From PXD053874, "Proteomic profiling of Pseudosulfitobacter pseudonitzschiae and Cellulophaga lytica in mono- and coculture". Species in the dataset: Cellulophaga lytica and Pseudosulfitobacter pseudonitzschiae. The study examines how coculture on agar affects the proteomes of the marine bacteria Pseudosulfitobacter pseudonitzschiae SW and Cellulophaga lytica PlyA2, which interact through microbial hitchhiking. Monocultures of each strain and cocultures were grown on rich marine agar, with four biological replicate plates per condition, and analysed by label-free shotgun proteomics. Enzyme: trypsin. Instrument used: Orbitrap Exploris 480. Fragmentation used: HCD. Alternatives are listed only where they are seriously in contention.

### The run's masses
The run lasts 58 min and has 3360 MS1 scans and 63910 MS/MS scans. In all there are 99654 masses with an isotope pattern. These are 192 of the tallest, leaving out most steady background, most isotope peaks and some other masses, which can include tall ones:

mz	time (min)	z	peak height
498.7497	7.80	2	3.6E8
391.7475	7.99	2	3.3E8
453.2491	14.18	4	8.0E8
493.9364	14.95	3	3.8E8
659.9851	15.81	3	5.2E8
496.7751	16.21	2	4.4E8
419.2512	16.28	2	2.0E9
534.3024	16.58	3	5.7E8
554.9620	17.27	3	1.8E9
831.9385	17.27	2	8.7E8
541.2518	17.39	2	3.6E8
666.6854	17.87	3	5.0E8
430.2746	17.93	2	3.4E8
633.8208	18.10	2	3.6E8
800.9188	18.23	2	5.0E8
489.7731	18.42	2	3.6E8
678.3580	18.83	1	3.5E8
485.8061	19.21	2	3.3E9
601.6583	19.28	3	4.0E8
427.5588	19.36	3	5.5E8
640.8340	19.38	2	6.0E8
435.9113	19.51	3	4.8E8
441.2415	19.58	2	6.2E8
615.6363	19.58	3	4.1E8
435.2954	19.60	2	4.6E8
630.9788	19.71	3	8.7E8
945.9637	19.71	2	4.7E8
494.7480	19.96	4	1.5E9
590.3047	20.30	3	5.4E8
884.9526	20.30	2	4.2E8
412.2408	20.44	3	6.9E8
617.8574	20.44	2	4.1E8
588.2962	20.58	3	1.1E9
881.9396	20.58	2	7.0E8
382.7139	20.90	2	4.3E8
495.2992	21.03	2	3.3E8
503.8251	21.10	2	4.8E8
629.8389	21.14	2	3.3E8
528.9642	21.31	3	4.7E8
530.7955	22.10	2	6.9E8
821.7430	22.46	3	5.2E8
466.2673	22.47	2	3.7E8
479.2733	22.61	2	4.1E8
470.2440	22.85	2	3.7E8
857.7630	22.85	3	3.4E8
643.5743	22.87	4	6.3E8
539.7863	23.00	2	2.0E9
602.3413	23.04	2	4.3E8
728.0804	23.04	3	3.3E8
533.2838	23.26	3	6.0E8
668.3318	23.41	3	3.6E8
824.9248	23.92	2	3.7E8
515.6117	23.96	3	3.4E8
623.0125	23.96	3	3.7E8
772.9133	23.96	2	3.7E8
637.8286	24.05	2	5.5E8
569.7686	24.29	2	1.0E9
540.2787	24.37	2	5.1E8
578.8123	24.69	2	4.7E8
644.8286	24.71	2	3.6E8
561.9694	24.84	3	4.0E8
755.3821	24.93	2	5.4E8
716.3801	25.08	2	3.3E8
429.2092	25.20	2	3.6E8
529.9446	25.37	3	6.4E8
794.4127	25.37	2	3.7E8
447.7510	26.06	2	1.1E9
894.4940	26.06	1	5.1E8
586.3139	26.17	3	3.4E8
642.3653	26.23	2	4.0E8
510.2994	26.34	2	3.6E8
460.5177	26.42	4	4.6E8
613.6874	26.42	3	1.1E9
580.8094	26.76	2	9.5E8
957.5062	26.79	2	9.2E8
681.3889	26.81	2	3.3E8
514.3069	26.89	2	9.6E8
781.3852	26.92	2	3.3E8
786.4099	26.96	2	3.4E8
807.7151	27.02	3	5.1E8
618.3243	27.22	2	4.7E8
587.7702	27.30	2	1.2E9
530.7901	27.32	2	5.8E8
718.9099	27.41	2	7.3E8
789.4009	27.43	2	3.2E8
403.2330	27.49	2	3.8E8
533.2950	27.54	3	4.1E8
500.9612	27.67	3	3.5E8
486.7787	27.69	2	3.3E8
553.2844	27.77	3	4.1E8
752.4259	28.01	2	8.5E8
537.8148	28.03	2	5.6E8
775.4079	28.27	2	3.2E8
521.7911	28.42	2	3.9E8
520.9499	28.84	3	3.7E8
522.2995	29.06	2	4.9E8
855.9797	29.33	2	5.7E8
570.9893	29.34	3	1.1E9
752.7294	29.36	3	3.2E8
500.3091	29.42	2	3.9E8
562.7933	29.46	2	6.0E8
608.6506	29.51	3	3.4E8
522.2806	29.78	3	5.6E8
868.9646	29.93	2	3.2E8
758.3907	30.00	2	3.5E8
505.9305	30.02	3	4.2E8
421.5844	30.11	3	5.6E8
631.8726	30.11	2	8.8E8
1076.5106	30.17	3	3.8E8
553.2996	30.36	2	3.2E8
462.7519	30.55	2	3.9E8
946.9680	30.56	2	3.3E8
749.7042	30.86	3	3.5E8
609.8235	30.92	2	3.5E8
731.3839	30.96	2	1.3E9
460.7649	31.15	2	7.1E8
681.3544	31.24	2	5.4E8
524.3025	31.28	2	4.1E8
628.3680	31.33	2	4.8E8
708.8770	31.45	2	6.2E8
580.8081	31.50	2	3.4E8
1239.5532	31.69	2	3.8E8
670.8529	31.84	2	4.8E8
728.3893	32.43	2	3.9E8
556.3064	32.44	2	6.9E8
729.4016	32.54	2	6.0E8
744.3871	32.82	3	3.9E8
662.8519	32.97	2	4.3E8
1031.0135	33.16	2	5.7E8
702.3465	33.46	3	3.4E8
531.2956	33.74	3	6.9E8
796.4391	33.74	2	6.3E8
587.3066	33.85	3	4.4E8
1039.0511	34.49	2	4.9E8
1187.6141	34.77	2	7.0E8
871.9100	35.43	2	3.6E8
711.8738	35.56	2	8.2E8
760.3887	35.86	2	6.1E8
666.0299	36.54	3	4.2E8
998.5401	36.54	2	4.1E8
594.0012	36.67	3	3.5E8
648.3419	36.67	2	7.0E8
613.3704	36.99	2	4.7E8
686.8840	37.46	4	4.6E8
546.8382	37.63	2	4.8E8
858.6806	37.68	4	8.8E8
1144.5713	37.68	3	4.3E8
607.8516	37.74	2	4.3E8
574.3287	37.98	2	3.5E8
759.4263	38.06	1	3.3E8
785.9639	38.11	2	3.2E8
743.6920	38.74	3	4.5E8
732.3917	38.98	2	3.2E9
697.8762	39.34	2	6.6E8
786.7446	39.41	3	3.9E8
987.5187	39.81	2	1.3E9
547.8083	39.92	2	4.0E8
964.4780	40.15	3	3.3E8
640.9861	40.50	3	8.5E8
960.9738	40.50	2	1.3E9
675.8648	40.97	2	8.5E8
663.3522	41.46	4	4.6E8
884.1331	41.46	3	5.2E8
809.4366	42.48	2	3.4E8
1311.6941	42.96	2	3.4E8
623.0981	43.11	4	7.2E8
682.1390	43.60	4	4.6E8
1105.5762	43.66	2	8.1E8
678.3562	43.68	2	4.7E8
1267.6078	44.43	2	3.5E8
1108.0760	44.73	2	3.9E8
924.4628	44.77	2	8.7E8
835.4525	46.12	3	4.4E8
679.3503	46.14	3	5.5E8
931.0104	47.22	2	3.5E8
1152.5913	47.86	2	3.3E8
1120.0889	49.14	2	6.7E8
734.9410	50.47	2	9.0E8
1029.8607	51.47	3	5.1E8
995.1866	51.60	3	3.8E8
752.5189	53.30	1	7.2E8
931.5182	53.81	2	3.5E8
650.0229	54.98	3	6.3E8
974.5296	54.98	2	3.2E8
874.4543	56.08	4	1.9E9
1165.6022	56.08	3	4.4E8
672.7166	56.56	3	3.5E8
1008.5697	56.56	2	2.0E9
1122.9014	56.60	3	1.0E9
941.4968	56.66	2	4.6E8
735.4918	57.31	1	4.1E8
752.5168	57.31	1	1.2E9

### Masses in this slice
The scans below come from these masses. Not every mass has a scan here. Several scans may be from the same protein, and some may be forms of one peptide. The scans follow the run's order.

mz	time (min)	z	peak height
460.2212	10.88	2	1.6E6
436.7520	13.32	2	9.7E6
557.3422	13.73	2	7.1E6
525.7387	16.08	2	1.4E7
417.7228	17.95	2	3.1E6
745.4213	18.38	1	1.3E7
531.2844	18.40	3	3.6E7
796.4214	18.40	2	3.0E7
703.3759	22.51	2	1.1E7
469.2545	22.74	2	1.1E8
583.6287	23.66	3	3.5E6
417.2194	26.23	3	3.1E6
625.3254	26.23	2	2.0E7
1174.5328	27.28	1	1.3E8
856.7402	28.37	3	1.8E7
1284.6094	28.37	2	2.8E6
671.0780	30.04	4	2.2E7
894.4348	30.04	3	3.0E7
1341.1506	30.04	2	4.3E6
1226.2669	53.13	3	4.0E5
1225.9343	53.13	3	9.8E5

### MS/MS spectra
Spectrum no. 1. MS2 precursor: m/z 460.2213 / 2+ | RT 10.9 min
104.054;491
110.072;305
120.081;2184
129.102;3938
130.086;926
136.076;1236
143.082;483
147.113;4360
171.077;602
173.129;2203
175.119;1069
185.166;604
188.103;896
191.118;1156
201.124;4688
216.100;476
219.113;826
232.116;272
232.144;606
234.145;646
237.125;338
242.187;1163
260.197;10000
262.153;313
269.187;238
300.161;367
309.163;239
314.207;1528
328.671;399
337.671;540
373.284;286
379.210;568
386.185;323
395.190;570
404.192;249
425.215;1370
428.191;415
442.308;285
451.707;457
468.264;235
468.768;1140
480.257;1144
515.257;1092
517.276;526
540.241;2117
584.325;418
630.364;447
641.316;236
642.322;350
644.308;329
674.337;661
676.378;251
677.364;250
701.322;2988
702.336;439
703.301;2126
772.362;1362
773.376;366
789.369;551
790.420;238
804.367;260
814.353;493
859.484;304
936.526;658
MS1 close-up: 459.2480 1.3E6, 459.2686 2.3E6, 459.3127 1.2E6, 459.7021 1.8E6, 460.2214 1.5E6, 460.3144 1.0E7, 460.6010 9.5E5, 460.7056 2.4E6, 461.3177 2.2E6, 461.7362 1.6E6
Annotation:
175.119  y1
515.257  y5
701.322  y7
772.362  y8
219.113  b2
191.118  a2
451.707  prec-NH3++
120.081  imm(F)
Sequence: FAGEGGPER
Match confidence: favoured
Source protein: Fused isobutyryl-CoA mutase (icmF, F0RHS9), if the peptide is right

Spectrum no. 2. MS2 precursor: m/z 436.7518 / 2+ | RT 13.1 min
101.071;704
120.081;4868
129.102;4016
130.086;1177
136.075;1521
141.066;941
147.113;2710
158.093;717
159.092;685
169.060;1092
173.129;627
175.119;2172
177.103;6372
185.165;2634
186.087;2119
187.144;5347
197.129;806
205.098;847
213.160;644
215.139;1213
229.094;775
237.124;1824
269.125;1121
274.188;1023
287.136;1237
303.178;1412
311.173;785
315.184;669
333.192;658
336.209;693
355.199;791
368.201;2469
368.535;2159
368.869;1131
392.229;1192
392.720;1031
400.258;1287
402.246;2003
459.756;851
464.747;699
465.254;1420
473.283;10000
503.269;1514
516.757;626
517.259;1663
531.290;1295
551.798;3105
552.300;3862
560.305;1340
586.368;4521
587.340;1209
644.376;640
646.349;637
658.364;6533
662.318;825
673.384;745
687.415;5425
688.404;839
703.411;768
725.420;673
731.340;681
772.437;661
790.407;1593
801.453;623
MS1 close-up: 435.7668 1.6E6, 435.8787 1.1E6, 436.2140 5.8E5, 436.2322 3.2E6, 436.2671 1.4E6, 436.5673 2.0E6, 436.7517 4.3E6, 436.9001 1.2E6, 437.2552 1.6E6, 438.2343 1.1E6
Annotation:
175.119  y1
274.188  y2
402.246  y3
473.283  y4
586.368  y5
687.415  y6
801.453  y7
186.087  b2
287.136  b3
392.229  y7-H2O++
392.720  y7-NH3++
169.060  b2-NH3
269.125  b3-H2O
158.093  a2
101.071  imm(Q)
Sequence: ANTLAQVR
Match confidence: secure
Source protein: Fused isobutyryl-CoA mutase (icmF, F0RHS9)

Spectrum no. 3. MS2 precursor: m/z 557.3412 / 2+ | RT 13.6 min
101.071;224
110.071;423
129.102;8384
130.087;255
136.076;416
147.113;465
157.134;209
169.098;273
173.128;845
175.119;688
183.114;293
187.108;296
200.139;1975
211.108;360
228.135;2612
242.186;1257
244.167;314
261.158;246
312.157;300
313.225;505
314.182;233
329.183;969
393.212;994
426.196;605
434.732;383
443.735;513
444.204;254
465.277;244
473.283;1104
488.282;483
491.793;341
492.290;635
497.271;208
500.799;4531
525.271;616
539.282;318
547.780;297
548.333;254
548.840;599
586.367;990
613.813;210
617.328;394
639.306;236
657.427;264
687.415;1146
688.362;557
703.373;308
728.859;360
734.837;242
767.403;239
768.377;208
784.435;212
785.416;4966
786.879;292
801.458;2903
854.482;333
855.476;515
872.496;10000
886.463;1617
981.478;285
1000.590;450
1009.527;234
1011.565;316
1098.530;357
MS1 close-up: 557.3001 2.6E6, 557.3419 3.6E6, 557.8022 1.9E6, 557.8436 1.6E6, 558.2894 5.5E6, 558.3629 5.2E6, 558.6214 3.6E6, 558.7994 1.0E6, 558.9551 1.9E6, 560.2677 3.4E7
Relative to scan 2, the neutral mass is about 241.18 Da heavier. The peaks in common include scan 2's y1, y4, y5, y6 and y7.
Annotation:
175.119  y1
473.283  y4
586.367  y5
687.415  y6
801.458  y7
872.496  y8
1000.590  y9
500.799  y9++
242.186  b2
313.225  b3
784.435  y7-NH3
854.482  y8-H2O
855.476  y8-NH3
491.793  y9-H2O++
492.290  y9-NH3++
548.333  prec-H2O++
200.139  internal-KA
228.135  internal-QV
314.182  internal-KAN
329.183  internal-NTL
101.071  imm(Q)
Sequence: IKANTLAQVR
Match confidence: secure
Source protein: Fused isobutyryl-CoA mutase (icmF, F0RHS9)

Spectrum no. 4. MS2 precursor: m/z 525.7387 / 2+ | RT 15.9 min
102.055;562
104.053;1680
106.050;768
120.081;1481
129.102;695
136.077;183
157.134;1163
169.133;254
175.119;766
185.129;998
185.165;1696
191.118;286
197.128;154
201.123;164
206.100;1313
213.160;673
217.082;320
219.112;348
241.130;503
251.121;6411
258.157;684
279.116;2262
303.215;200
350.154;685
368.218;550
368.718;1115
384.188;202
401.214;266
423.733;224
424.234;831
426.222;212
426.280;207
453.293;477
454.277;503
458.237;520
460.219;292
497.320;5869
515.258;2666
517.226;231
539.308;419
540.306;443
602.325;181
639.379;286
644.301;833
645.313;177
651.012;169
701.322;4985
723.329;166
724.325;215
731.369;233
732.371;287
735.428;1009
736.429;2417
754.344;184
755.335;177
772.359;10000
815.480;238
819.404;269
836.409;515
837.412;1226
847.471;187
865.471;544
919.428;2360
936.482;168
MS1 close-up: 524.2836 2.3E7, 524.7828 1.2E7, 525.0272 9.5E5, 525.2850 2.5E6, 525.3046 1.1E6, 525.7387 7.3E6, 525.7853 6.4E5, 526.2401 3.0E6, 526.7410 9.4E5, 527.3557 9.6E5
Annotation:
175.119  y1
401.214  y3
458.237  y4
515.258  y5
644.301  y6
701.322  y7
772.359  y8
919.428  y9
460.219  y9++
279.116  b2
350.154  b3
384.188  y3-NH3
754.344  y8-H2O
755.335  y8-NH3
251.121  a2
517.226  prec-NH3++
191.118  internal-FA-CO
219.112  internal-FA
102.055  imm(E)
104.053  imm(M)
120.081  imm(F)
Sequence: MFAGEGGPER
Match confidence: secure
Source protein: Fused isobutyryl-CoA mutase (icmF, F0RHS9)

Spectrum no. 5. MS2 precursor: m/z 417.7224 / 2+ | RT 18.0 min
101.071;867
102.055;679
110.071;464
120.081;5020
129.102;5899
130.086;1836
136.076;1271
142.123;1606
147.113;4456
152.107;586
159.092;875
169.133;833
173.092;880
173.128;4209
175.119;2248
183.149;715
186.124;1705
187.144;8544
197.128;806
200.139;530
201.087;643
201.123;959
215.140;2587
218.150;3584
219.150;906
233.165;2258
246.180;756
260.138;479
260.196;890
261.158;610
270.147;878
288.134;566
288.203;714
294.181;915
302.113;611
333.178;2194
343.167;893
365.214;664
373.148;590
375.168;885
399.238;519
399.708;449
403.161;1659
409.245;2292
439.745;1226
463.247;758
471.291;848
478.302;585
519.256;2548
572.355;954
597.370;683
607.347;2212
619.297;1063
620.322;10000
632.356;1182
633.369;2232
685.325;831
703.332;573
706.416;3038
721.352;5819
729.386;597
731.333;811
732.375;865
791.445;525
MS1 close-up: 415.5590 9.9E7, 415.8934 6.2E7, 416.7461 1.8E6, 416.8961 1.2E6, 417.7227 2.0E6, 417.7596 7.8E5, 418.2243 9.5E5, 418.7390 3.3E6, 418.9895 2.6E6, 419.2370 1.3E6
Annotation:
147.113  y1
218.150  y2
333.178  y3
519.256  y4
721.352  y6
215.140  b2
129.102  y1-H2O
130.086  y1-NH3
200.139  y2-H2O
201.123  y2-NH3
197.128  b2-H2O
187.144  a2
373.148  internal-WDA
403.161  internal-TWD
159.092  imm(W)
Sequence: LTTWDAK
Match confidence: uncertain
Next best: ITTWDAK (uncertain)
The sequence fits with Ile and with Leu.
Source protein: Fused isobutyryl-CoA mutase (icmF, F0RHS9)

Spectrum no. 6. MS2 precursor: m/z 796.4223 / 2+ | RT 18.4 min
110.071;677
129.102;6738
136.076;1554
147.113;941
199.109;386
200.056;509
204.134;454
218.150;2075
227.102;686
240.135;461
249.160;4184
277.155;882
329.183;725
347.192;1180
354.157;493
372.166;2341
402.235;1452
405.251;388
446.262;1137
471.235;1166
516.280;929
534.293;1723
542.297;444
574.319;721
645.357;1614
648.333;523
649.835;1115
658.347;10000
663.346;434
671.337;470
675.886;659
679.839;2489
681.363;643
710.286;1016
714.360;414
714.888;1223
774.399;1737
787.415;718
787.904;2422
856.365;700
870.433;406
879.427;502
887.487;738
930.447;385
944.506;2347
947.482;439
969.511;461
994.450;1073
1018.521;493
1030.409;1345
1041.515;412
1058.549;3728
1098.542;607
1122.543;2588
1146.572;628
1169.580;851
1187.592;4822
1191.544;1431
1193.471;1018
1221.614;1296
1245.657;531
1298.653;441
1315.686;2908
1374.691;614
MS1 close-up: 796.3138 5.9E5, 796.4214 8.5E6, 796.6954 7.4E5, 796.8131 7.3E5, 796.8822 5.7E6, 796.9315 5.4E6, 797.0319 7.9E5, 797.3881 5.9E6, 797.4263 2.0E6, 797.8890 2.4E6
Annotation:
147.113  y1
218.150  y2
347.192  y3
446.262  y4
574.319  y5
645.357  y6
774.399  y7
887.487  y8
944.506  y9
1058.549  y10
1187.592  y11
1315.686  y12
658.347  y12++
714.888  y13++
277.155  b2
405.251  b3
534.293  b4
648.333  b5
947.482  b8
1018.521  b9
1146.572  b10
1245.657  b11
1374.691  b12
129.102  y1-H2O
329.183  y3-H2O
1041.515  y10-NH3
1169.580  y11-H2O
1298.653  y12-NH3
649.835  y12-NH3++
516.280  b4-H2O
714.360  b13-H2O++
249.160  a2
787.415  prec-H2O++
787.904  prec-NH3++
136.076  imm(Y)
Sequence: YIKENGLEAQVEAK
Match confidence: secure
Source protein: Fused isobutyryl-CoA mutase (icmF, F0RHS9)
Another precursor seems to contribute: SFHVKDSEFNPTGK (2+, m/z 796.89): y2 204.134, b3 372.166, y4 402.235, b4 471.235, y6 663.346, y8 879.427, y9 994.450, y10 1122.543, b10 1191.544, y11 1221.614

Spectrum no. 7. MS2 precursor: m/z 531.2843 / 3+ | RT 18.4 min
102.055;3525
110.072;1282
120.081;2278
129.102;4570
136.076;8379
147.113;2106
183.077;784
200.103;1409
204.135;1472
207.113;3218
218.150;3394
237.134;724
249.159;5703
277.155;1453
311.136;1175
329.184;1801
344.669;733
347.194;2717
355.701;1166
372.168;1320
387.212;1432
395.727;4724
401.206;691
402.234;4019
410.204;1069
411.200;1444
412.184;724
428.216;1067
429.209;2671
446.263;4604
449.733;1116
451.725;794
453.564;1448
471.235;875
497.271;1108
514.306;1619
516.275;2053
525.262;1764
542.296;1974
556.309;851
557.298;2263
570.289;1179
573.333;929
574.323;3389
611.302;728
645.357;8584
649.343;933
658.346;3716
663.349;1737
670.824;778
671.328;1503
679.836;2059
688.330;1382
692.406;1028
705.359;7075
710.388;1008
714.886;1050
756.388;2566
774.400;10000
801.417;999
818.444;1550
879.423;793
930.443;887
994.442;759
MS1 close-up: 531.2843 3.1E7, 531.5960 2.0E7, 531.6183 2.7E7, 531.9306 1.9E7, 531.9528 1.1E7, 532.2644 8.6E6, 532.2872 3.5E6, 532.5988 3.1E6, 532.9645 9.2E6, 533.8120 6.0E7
Same neutral mass as scan 6, at another charge and at about the same time. The peaks in common include scan 6's y2, y3, y4, y5, y6, y7, y12++ and y13++.
Annotation:
147.113  y1
218.150  y2
347.194  y3
446.263  y4
574.323  y5
645.357  y6
774.400  y7
658.346  y12++
714.886  y13++
277.155  b2
705.359  b6
818.444  b7
129.102  y1-H2O
329.184  y3-H2O
556.309  y5-H2O
557.298  y5-NH3
756.388  y7-H2O
649.343  y12-H2O++
516.275  b4-H2O
688.330  b6-NH3
344.669  b6-NH3++
801.417  b7-NH3
401.206  b7-NH3++
249.159  a2
200.103  internal-AQ
428.216  internal-EAQV
429.209  internal-KENG
102.055  imm(E)
136.076  imm(Y)
Sequence: YIKENGLEAQVEAK
Match confidence: secure
Source protein: Fused isobutyryl-CoA mutase (icmF, F0RHS9)
Another precursor seems to contribute: SFHVKDSEFNPTGK (3+, m/z 531.60): y2 204.135, b3 372.168, y4 402.234, b4 471.235, y6 663.349, y8 879.423, y9 994.442

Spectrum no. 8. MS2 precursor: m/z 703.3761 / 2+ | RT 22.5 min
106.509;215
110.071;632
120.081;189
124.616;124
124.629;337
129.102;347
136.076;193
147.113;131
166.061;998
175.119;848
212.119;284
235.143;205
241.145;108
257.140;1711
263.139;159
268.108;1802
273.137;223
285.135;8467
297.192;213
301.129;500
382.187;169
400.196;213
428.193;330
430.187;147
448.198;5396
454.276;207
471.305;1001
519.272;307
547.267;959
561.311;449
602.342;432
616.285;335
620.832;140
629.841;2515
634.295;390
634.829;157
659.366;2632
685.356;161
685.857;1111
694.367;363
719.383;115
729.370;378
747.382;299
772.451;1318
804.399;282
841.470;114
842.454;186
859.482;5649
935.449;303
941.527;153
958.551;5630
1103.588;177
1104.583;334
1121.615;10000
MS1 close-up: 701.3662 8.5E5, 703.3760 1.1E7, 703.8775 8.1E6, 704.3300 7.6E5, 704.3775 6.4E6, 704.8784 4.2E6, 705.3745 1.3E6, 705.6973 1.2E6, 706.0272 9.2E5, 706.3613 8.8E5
Annotation:
175.119  y1
471.305  y4
602.342  y5
659.366  y6
772.451  y7
859.482  y8
958.551  y9
1121.615  y10
561.311  y10++
629.841  y11++
285.135  b2
448.198  b3
547.267  b4
634.295  b5
747.382  b6
804.399  b7
935.449  b8
454.276  y4-NH3
841.470  y8-H2O
842.454  y8-NH3
941.527  y9-NH3
1104.583  y10-NH3
620.832  y11-H2O++
430.187  b3-H2O
616.285  b5-H2O
729.370  b6-H2O
257.140  a2
519.272  a4
719.383  a6
694.367  prec-H2O++
235.143  internal-YV-CO
263.139  internal-YV
273.137  internal-HY-CO
297.192  internal-PAK
301.129  internal-HY
400.196  internal-HYV
110.071  imm(H)
120.081  imm(F)
136.076  imm(Y)
Sequence: FHYVSLGMPAKR
Match confidence: secure
Source protein: Fused isobutyryl-CoA mutase (icmF, F0RHS9)

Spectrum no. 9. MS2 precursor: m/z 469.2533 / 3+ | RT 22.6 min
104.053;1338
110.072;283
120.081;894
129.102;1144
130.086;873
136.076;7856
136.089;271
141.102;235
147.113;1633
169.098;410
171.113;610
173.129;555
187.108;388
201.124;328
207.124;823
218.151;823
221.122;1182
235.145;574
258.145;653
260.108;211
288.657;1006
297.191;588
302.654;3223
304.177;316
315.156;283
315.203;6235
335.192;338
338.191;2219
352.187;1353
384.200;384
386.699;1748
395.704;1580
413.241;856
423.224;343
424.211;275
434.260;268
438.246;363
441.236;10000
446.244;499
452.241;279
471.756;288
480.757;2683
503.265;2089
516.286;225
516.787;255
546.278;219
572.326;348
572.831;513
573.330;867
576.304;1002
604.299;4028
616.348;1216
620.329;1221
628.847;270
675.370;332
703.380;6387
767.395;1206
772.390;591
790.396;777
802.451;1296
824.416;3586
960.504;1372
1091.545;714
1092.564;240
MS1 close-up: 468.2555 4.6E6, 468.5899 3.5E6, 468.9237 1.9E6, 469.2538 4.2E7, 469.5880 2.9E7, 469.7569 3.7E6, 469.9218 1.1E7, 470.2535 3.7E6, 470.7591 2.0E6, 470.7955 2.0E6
Annotation:
147.113  y1
218.151  y2
315.203  y3
446.244  y4
503.265  y5
616.348  y6
802.451  y8
304.177  b2
441.236  b3
221.122  b3++
604.299  b4
302.654  b4++
352.187  b5++
790.396  b6
395.704  b6++
960.504  b8
480.757  b8++
1091.545  b9
546.278  b9++
129.102  y1-H2O
130.086  y1-NH3
201.124  y2-NH3
297.191  y3-H2O
423.224  b3-H2O
424.211  b3-NH3
772.390  b6-H2O
386.699  b6-H2O++
471.756  b8-H2O++
413.241  a3
576.304  a4
141.102  internal-PA-CO
169.098  internal-PA
187.108  internal-VS
258.145  internal-SLG
104.053  imm(M)
110.072  imm(H)
120.081  imm(F)
136.076  imm(Y)
Sequence: RFHYVSLGMPAK
Match confidence: secure
Source protein: Fused isobutyryl-CoA mutase (icmF, F0RHS9)
Another precursor seems to contribute: IGFGEVSTK (2+, m/z 469.25): b2 171.113, y3 335.192, y4 434.260, y6 620.329, y7 767.395, y8 824.416

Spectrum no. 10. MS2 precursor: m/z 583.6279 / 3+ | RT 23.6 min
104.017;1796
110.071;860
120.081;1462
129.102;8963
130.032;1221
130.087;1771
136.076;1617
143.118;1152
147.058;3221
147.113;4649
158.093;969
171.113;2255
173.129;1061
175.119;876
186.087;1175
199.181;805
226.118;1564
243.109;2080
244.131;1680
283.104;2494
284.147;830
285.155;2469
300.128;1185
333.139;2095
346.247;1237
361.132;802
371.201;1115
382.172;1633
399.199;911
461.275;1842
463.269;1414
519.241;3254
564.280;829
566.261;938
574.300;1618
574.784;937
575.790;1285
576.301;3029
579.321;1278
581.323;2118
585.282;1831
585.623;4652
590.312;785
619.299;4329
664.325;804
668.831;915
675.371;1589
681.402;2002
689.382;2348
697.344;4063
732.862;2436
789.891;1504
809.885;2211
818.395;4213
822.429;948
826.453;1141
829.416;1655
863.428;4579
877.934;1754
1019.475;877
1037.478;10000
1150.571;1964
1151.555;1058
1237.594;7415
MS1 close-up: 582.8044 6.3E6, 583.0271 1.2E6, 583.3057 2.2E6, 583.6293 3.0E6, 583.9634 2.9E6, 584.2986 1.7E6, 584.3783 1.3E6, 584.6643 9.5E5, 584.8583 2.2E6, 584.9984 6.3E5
Annotation:
147.113  y1
346.247  y3
461.275  y4
576.301  y5
689.382  y6
863.428  y7
1037.478  y8
519.241  y8++
1150.571  y9
575.790  y9++
1237.594  y10
619.299  y10++
668.831  y11++
697.344  y12++
732.862  y13++
789.891  y14++
818.395  y15++
171.113  b2
285.155  b3
129.102  y1-H2O
130.087  y1-NH3
1019.475  y8-H2O
809.885  y15-NH3++
143.118  a2
158.093  internal-NA-CO
186.087  internal-NA
226.118  internal-GVS-H2O
243.109  internal-GNA
244.131  internal-GVS
300.128  internal-GNAG
Sequence: IGNAGVSIC[+71.0371]C[+71.0371]LDDAKK
Match confidence: probable
Source protein: Fused isobutyryl-CoA mutase (icmF, F0RHS9)

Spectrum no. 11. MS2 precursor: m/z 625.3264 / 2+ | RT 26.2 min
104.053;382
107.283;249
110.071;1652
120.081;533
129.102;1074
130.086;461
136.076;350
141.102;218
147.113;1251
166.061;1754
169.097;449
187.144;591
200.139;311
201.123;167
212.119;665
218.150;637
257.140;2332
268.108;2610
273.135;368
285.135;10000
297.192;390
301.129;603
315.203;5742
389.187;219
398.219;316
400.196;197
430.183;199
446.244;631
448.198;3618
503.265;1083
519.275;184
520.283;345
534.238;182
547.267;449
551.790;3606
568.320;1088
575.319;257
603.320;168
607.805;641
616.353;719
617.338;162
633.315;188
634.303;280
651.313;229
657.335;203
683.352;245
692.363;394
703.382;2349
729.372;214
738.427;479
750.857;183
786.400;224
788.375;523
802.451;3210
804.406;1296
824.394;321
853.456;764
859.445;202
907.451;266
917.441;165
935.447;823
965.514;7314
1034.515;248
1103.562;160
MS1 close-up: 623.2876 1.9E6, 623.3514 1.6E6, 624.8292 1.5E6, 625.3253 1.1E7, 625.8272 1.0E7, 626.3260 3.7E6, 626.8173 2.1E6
Compared with scan 8, the neutral mass is about 156.10 Da lighter. The peaks in common include that scan's b2, b3, b4, b5, b7 and b8. Moved by the same mass: that scan's y4 to 315.203 (y3 here), y5 to 446.244 (y4 here), y6 to 503.265 (y5 here), y7 to 616.353 (y6 here), y8 to 703.382 (y7 here).
Annotation:
147.113  y1
218.150  y2
315.203  y3
446.244  y4
503.265  y5
616.353  y6
703.382  y7
802.451  y8
965.514  y9
551.790  y10++
285.135  b2
448.198  b3
547.267  b4
634.303  b5
804.406  b7
935.447  b8
129.102  y1-H2O
130.086  y1-NH3
200.139  y2-H2O
201.123  y2-NH3
297.192  y3-H2O
430.183  b3-H2O
729.372  b6-H2O
786.400  b7-H2O
917.441  b8-H2O
257.140  a2
519.275  a4
907.451  a8
141.102  internal-PA-CO
169.097  internal-PA
273.135  internal-HY-CO
301.129  internal-HY
389.187  internal-SLGM
400.196  internal-HYV
104.053  imm(M)
110.071  imm(H)
120.081  imm(F)
136.076  imm(Y)
Sequence: FHYVSLGMPAK
Match confidence: secure
Source protein: Fused isobutyryl-CoA mutase (icmF, F0RHS9)
Another precursor seems to contribute: FHLDGIPPAQR (2+, m/z 625.84): b3 398.219, y5 568.320, b6 683.352, y7 738.427, y8 853.456

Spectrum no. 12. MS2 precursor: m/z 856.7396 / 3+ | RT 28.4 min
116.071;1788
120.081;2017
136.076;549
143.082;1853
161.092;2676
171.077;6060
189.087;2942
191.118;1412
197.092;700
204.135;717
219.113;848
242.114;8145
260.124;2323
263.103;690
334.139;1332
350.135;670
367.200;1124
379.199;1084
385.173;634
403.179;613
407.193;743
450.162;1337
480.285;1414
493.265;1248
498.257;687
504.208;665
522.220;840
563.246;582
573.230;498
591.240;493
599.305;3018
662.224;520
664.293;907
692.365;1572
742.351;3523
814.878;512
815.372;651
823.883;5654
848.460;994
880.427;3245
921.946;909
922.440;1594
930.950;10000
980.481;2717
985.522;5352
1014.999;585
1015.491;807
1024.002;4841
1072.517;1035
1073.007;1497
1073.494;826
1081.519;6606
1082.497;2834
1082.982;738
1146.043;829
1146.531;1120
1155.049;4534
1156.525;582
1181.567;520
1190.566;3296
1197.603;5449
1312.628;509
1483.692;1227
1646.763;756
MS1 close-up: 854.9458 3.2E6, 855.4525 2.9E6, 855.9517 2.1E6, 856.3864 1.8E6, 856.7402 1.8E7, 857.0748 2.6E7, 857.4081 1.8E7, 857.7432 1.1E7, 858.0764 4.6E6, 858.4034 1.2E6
Annotation:
204.135  y2
367.200  y3
480.285  y4
692.365  y6
848.460  y7
985.522  y8
493.265  y8++
1197.603  y10
599.305  y10++
1312.628  y11
1483.692  y13
742.351  y13++
1646.763  y14
823.883  y14++
880.427  y15++
930.950  y16++
980.481  y17++
1024.002  y18++
1081.519  y19++
1155.049  y20++
1190.566  y21++
189.087  b2
260.124  b3
407.193  b4
522.220  b5
814.878  y14-H2O++
815.372  y14-NH3++
921.946  y16-H2O++
1014.999  y18-H2O++
1015.491  y18-NH3++
1072.517  y19-H2O++
1073.007  y19-NH3++
1146.043  y20-H2O++
1146.531  y20-NH3++
1181.567  y21-H2O++
171.077  b2-H2O
242.114  b3-H2O
504.208  b5-H2O
591.240  b6-H2O
161.092  a2
379.199  a4
191.118  internal-AF-CO
219.113  internal-AF
263.103  internal-FD
334.139  internal-AFD
350.135  internal-FDS
450.162  internal-YGND
120.081  imm(F)
136.076  imm(Y)
922.440  y16-H2O++ 13C
Sequence: STAFDSVTLYGNDPDHRPDIYGK
Match confidence: secure
Source protein: Fused isobutyryl-CoA mutase (icmF, F0RHS9)

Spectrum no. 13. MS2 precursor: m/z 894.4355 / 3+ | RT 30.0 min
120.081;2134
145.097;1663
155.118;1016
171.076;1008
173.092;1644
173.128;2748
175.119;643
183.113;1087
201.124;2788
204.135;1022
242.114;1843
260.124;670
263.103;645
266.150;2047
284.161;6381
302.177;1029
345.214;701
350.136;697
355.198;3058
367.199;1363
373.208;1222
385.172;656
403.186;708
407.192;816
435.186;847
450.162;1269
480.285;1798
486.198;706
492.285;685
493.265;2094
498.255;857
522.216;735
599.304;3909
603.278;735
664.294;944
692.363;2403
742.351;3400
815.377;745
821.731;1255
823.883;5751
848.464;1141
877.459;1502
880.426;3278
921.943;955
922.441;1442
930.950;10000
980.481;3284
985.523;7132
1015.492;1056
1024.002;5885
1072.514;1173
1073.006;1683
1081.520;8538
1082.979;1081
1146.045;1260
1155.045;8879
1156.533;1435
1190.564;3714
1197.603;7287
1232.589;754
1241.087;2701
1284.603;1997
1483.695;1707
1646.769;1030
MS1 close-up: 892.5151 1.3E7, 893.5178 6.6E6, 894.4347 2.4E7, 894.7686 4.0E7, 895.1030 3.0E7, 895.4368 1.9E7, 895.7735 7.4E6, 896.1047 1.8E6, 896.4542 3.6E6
Compared with scan 12, the neutral mass is about 113.09 Da heavier. The peaks in common include scan 12's y14++, y15++, y16++, y17++, y18++, y19++, y20++ and y21++. Shifted by that mass: that scan's b3 to 373.208 (b4 here).
Annotation:
204.135  y2
367.199  y3
480.285  y4
692.363  y6
848.464  y7
985.523  y8
493.265  y8++
1197.603  y10
599.304  y10++
1483.695  y13
742.351  y13++
1646.769  y14
823.883  y14++
880.426  y15++
930.950  y16++
980.481  y17++
1024.002  y18++
1081.520  y19++
1155.045  y20++
1190.564  y21++
1241.087  y22++
1284.603  y23++
201.124  b2
373.208  b4
815.377  y14-NH3++
921.943  y16-H2O++
1015.492  y18-NH3++
1072.514  y19-H2O++
1073.006  y19-NH3++
1146.045  y20-H2O++
183.113  b2-H2O
284.161  b3-H2O
355.198  b4-H2O
173.128  a2
345.214  a4
145.097  internal-TA-CO
173.092  internal-TA
242.114  internal-STA-H2O
260.124  internal-STA
263.103  internal-FD
350.136  internal-FDS
403.186  internal-DSVT
407.192  internal-STAF
435.186  internal-TAFD
450.162  internal-YGND
120.081  imm(F)
922.441  y16-H2O++ 13C
Sequence: LSTAFDSVTLYGNDPDHRPDIYGK
Match confidence: secure
Source protein: Fused isobutyryl-CoA mutase (icmF, F0RHS9)

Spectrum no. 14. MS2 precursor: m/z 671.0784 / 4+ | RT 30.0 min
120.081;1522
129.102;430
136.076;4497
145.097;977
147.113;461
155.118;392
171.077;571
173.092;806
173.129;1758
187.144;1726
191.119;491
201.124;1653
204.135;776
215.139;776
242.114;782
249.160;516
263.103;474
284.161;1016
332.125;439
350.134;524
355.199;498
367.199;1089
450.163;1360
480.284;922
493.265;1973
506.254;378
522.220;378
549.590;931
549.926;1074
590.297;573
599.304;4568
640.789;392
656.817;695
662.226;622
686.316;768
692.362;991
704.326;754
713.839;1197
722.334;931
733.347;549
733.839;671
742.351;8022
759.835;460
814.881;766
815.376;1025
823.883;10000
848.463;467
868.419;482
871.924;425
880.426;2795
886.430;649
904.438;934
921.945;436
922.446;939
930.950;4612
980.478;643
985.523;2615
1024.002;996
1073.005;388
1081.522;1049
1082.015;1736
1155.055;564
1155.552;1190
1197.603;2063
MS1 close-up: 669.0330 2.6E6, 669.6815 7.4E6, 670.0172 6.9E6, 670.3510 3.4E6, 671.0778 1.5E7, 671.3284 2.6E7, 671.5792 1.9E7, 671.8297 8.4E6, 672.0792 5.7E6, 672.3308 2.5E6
The same neutral mass as scan 13, in a different charge state and at about the same time. Shared peaks include that scan's y13++, y14++, y15++, y16++, y17++, y18++, y19++ and y20++.
Annotation:
147.113  y1
204.135  y2
367.199  y3
480.284  y4
692.362  y6
848.463  y7
985.523  y8
493.265  y8++
1197.603  y10
599.304  y10++
656.817  y11++
713.839  y12++
742.351  y13++
823.883  y14++
549.590  y14+++
880.426  y15++
930.950  y16++
980.478  y17++
1024.002  y18++
1081.522  y19++
1155.055  y20++
201.124  b2
722.334  b7
922.446  b9
129.102  y1-H2O
590.297  y10-H2O++
733.347  y13-H2O++
733.839  y13-NH3++
814.881  y14-H2O++
815.376  y14-NH3++
921.945  y16-H2O++
1073.005  y19-NH3++
284.161  b3-H2O
355.199  b4-H2O
704.326  b7-H2O
904.438  b9-H2O
173.129  a2
145.097  internal-TA-CO
173.092  internal-TA
187.144  internal-TL-CO
215.139  internal-TL
263.103  internal-FD
332.125  internal-FDS-H2O
350.134  internal-FDS
450.163  internal-YGND
120.081  imm(F)
136.076  imm(Y)
549.926  y14+++ 13C
1082.015  y19++ 13C
1155.552  y20++ 13C
Sequence: LSTAFDSVTLYGNDPDHRPDIYGK
Match confidence: secure
Source protein: Fused isobutyryl-CoA mutase (icmF, F0RHS9)

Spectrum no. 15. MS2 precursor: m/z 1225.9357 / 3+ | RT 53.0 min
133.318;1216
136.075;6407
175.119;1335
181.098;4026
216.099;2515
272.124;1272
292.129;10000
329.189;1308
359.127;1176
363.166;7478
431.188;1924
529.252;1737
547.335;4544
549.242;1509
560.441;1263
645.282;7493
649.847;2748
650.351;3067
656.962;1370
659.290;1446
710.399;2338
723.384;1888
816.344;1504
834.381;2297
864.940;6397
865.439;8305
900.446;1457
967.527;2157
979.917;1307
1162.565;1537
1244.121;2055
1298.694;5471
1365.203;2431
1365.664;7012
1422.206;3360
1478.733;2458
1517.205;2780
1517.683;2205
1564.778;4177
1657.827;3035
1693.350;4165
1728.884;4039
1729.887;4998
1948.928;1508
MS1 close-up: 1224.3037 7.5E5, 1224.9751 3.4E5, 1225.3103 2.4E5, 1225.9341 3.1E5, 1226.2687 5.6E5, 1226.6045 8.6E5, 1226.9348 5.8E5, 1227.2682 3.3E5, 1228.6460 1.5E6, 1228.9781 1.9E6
Annotation:
175.119  y1
547.335  y4
710.399  y5
967.527  y8
1298.694  y11
649.847  y11++
723.384  y12++
1728.884  y15
864.940  y15++
292.129  b2
363.166  b3
549.242  b4
834.381  b7
216.099  internal-ASG
136.075  imm(Y)
650.351  y11++ 13C
865.439  y15++ 13C
1729.887  y15 13C
Sequence: YQAWGDILGWC[+71.0371]LQENVPGEFPYASGLYPFKR
Match confidence: probable
Source protein: Fused isobutyryl-CoA mutase (icmF, F0RHS9)

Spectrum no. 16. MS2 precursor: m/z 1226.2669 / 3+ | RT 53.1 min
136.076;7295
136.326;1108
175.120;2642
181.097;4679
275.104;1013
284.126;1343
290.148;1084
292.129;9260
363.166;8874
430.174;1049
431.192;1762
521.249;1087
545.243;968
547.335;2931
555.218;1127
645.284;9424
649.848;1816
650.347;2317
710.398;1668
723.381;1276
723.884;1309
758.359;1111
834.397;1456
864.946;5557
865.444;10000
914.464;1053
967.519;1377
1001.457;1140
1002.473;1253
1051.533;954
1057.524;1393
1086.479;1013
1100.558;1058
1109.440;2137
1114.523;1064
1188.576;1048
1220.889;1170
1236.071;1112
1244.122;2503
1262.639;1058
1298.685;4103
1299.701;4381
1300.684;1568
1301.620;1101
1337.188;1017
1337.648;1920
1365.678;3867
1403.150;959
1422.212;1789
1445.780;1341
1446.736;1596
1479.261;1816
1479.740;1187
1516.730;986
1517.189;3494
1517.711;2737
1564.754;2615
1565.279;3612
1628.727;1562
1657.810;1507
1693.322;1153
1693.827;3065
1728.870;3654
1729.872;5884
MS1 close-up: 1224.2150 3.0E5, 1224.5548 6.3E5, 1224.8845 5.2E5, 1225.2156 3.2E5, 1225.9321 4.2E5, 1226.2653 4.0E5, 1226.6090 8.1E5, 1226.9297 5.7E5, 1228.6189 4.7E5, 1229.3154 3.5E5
Against scan 15, the neutral mass is about 0.99 Da heavier. Recurring here: scan 15's y4, y5, y8, y11, y11++, y12++, y15 and y15++.
Annotation:
175.120  y1
547.335  y4
710.398  y5
967.519  y8
1298.685  y11
649.848  y11++
1445.780  y12
723.381  y12++
1728.870  y15
864.946  y15++
914.464  y16++
1100.558  y19++
1244.122  y21++
1365.678  y23++
1422.212  y24++
1564.754  y27++
1657.810  y28++
1693.322  y29++
292.129  b2
363.166  b3
275.104  b2-NH3
284.126  internal-PGE
430.174  internal-AWGD
431.192  internal-PGEF
545.243  internal-C[+71.0371]LQE
136.076  imm(Y)
650.347  y11++ 13C
723.884  y12++ 13C
865.444  y15++ 13C
1693.827  y29++ 13C
1729.872  y15 13C
Sequence: YQAWGDILGWC[+71.0371]LQEN[+0.9840]VPGEFPYASGLYPFKR
Match confidence: favoured
Next best: YQAWGDILGWC[+71.0371]LQ[+0.9840]ENVPGEFPYASGLYPFKR (outside chance)
Positional isomers that this scan does not fully resolve.
Source protein: Fused isobutyryl-CoA mutase (icmF, F0RHS9)

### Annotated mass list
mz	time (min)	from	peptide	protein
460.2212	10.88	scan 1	FAGEGGPER (uncertain)	icmF, if the peptide is right
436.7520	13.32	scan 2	ANTLAQVR	icmF
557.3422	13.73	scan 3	IKANTLAQVR	icmF
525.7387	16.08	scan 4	MFAGEGGPER	icmF
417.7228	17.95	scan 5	LTTWDAK (I or L uncertain)	icmF
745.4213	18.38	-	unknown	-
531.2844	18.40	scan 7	YIKENGLEAQVEAK	icmF
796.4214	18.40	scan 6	YIKENGLEAQVEAK	icmF
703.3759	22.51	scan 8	FHYVSLGMPAKR	icmF
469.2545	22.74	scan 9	RFHYVSLGMPAK	icmF
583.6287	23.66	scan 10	IGNAGVSIC[+71.0371]C[+71.0371]LDDAKK	icmF
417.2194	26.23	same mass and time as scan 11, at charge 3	FHYVSLGMPAK	icmF
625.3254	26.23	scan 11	FHYVSLGMPAK	icmF
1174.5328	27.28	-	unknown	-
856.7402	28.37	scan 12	STAFDSVTLYGNDPDHRPDIYGK	icmF
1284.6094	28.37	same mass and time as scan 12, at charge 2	STAFDSVTLYGNDPDHRPDIYGK	icmF
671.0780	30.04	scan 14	LSTAFDSVTLYGNDPDHRPDIYGK	icmF
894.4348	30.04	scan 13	LSTAFDSVTLYGNDPDHRPDIYGK	icmF
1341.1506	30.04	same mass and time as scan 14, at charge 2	LSTAFDSVTLYGNDPDHRPDIYGK	icmF
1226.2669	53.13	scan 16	YQAWGDILGWC[+71.0371]LQEN[+0.9840]VPGEFPYASGLYPFKR (site uncertain)	icmF
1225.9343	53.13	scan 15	YQAWGDILGWC[+71.0371]LQENVPGEFPYASGLYPFKR	icmF

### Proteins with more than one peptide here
- Scans 2, 3, 4, 5, 6, 7, 8, 9, 10, 11, 12, 13, 14, 15 and 16: 12 peptides of Fused isobutyryl-CoA mutase (icmF, F0RHS9). These scans cover residues 526-532, 572-602, 610-619, 623-675, 716-729 and 776-785 of its 1149 residues. Scan 1 may belong here too.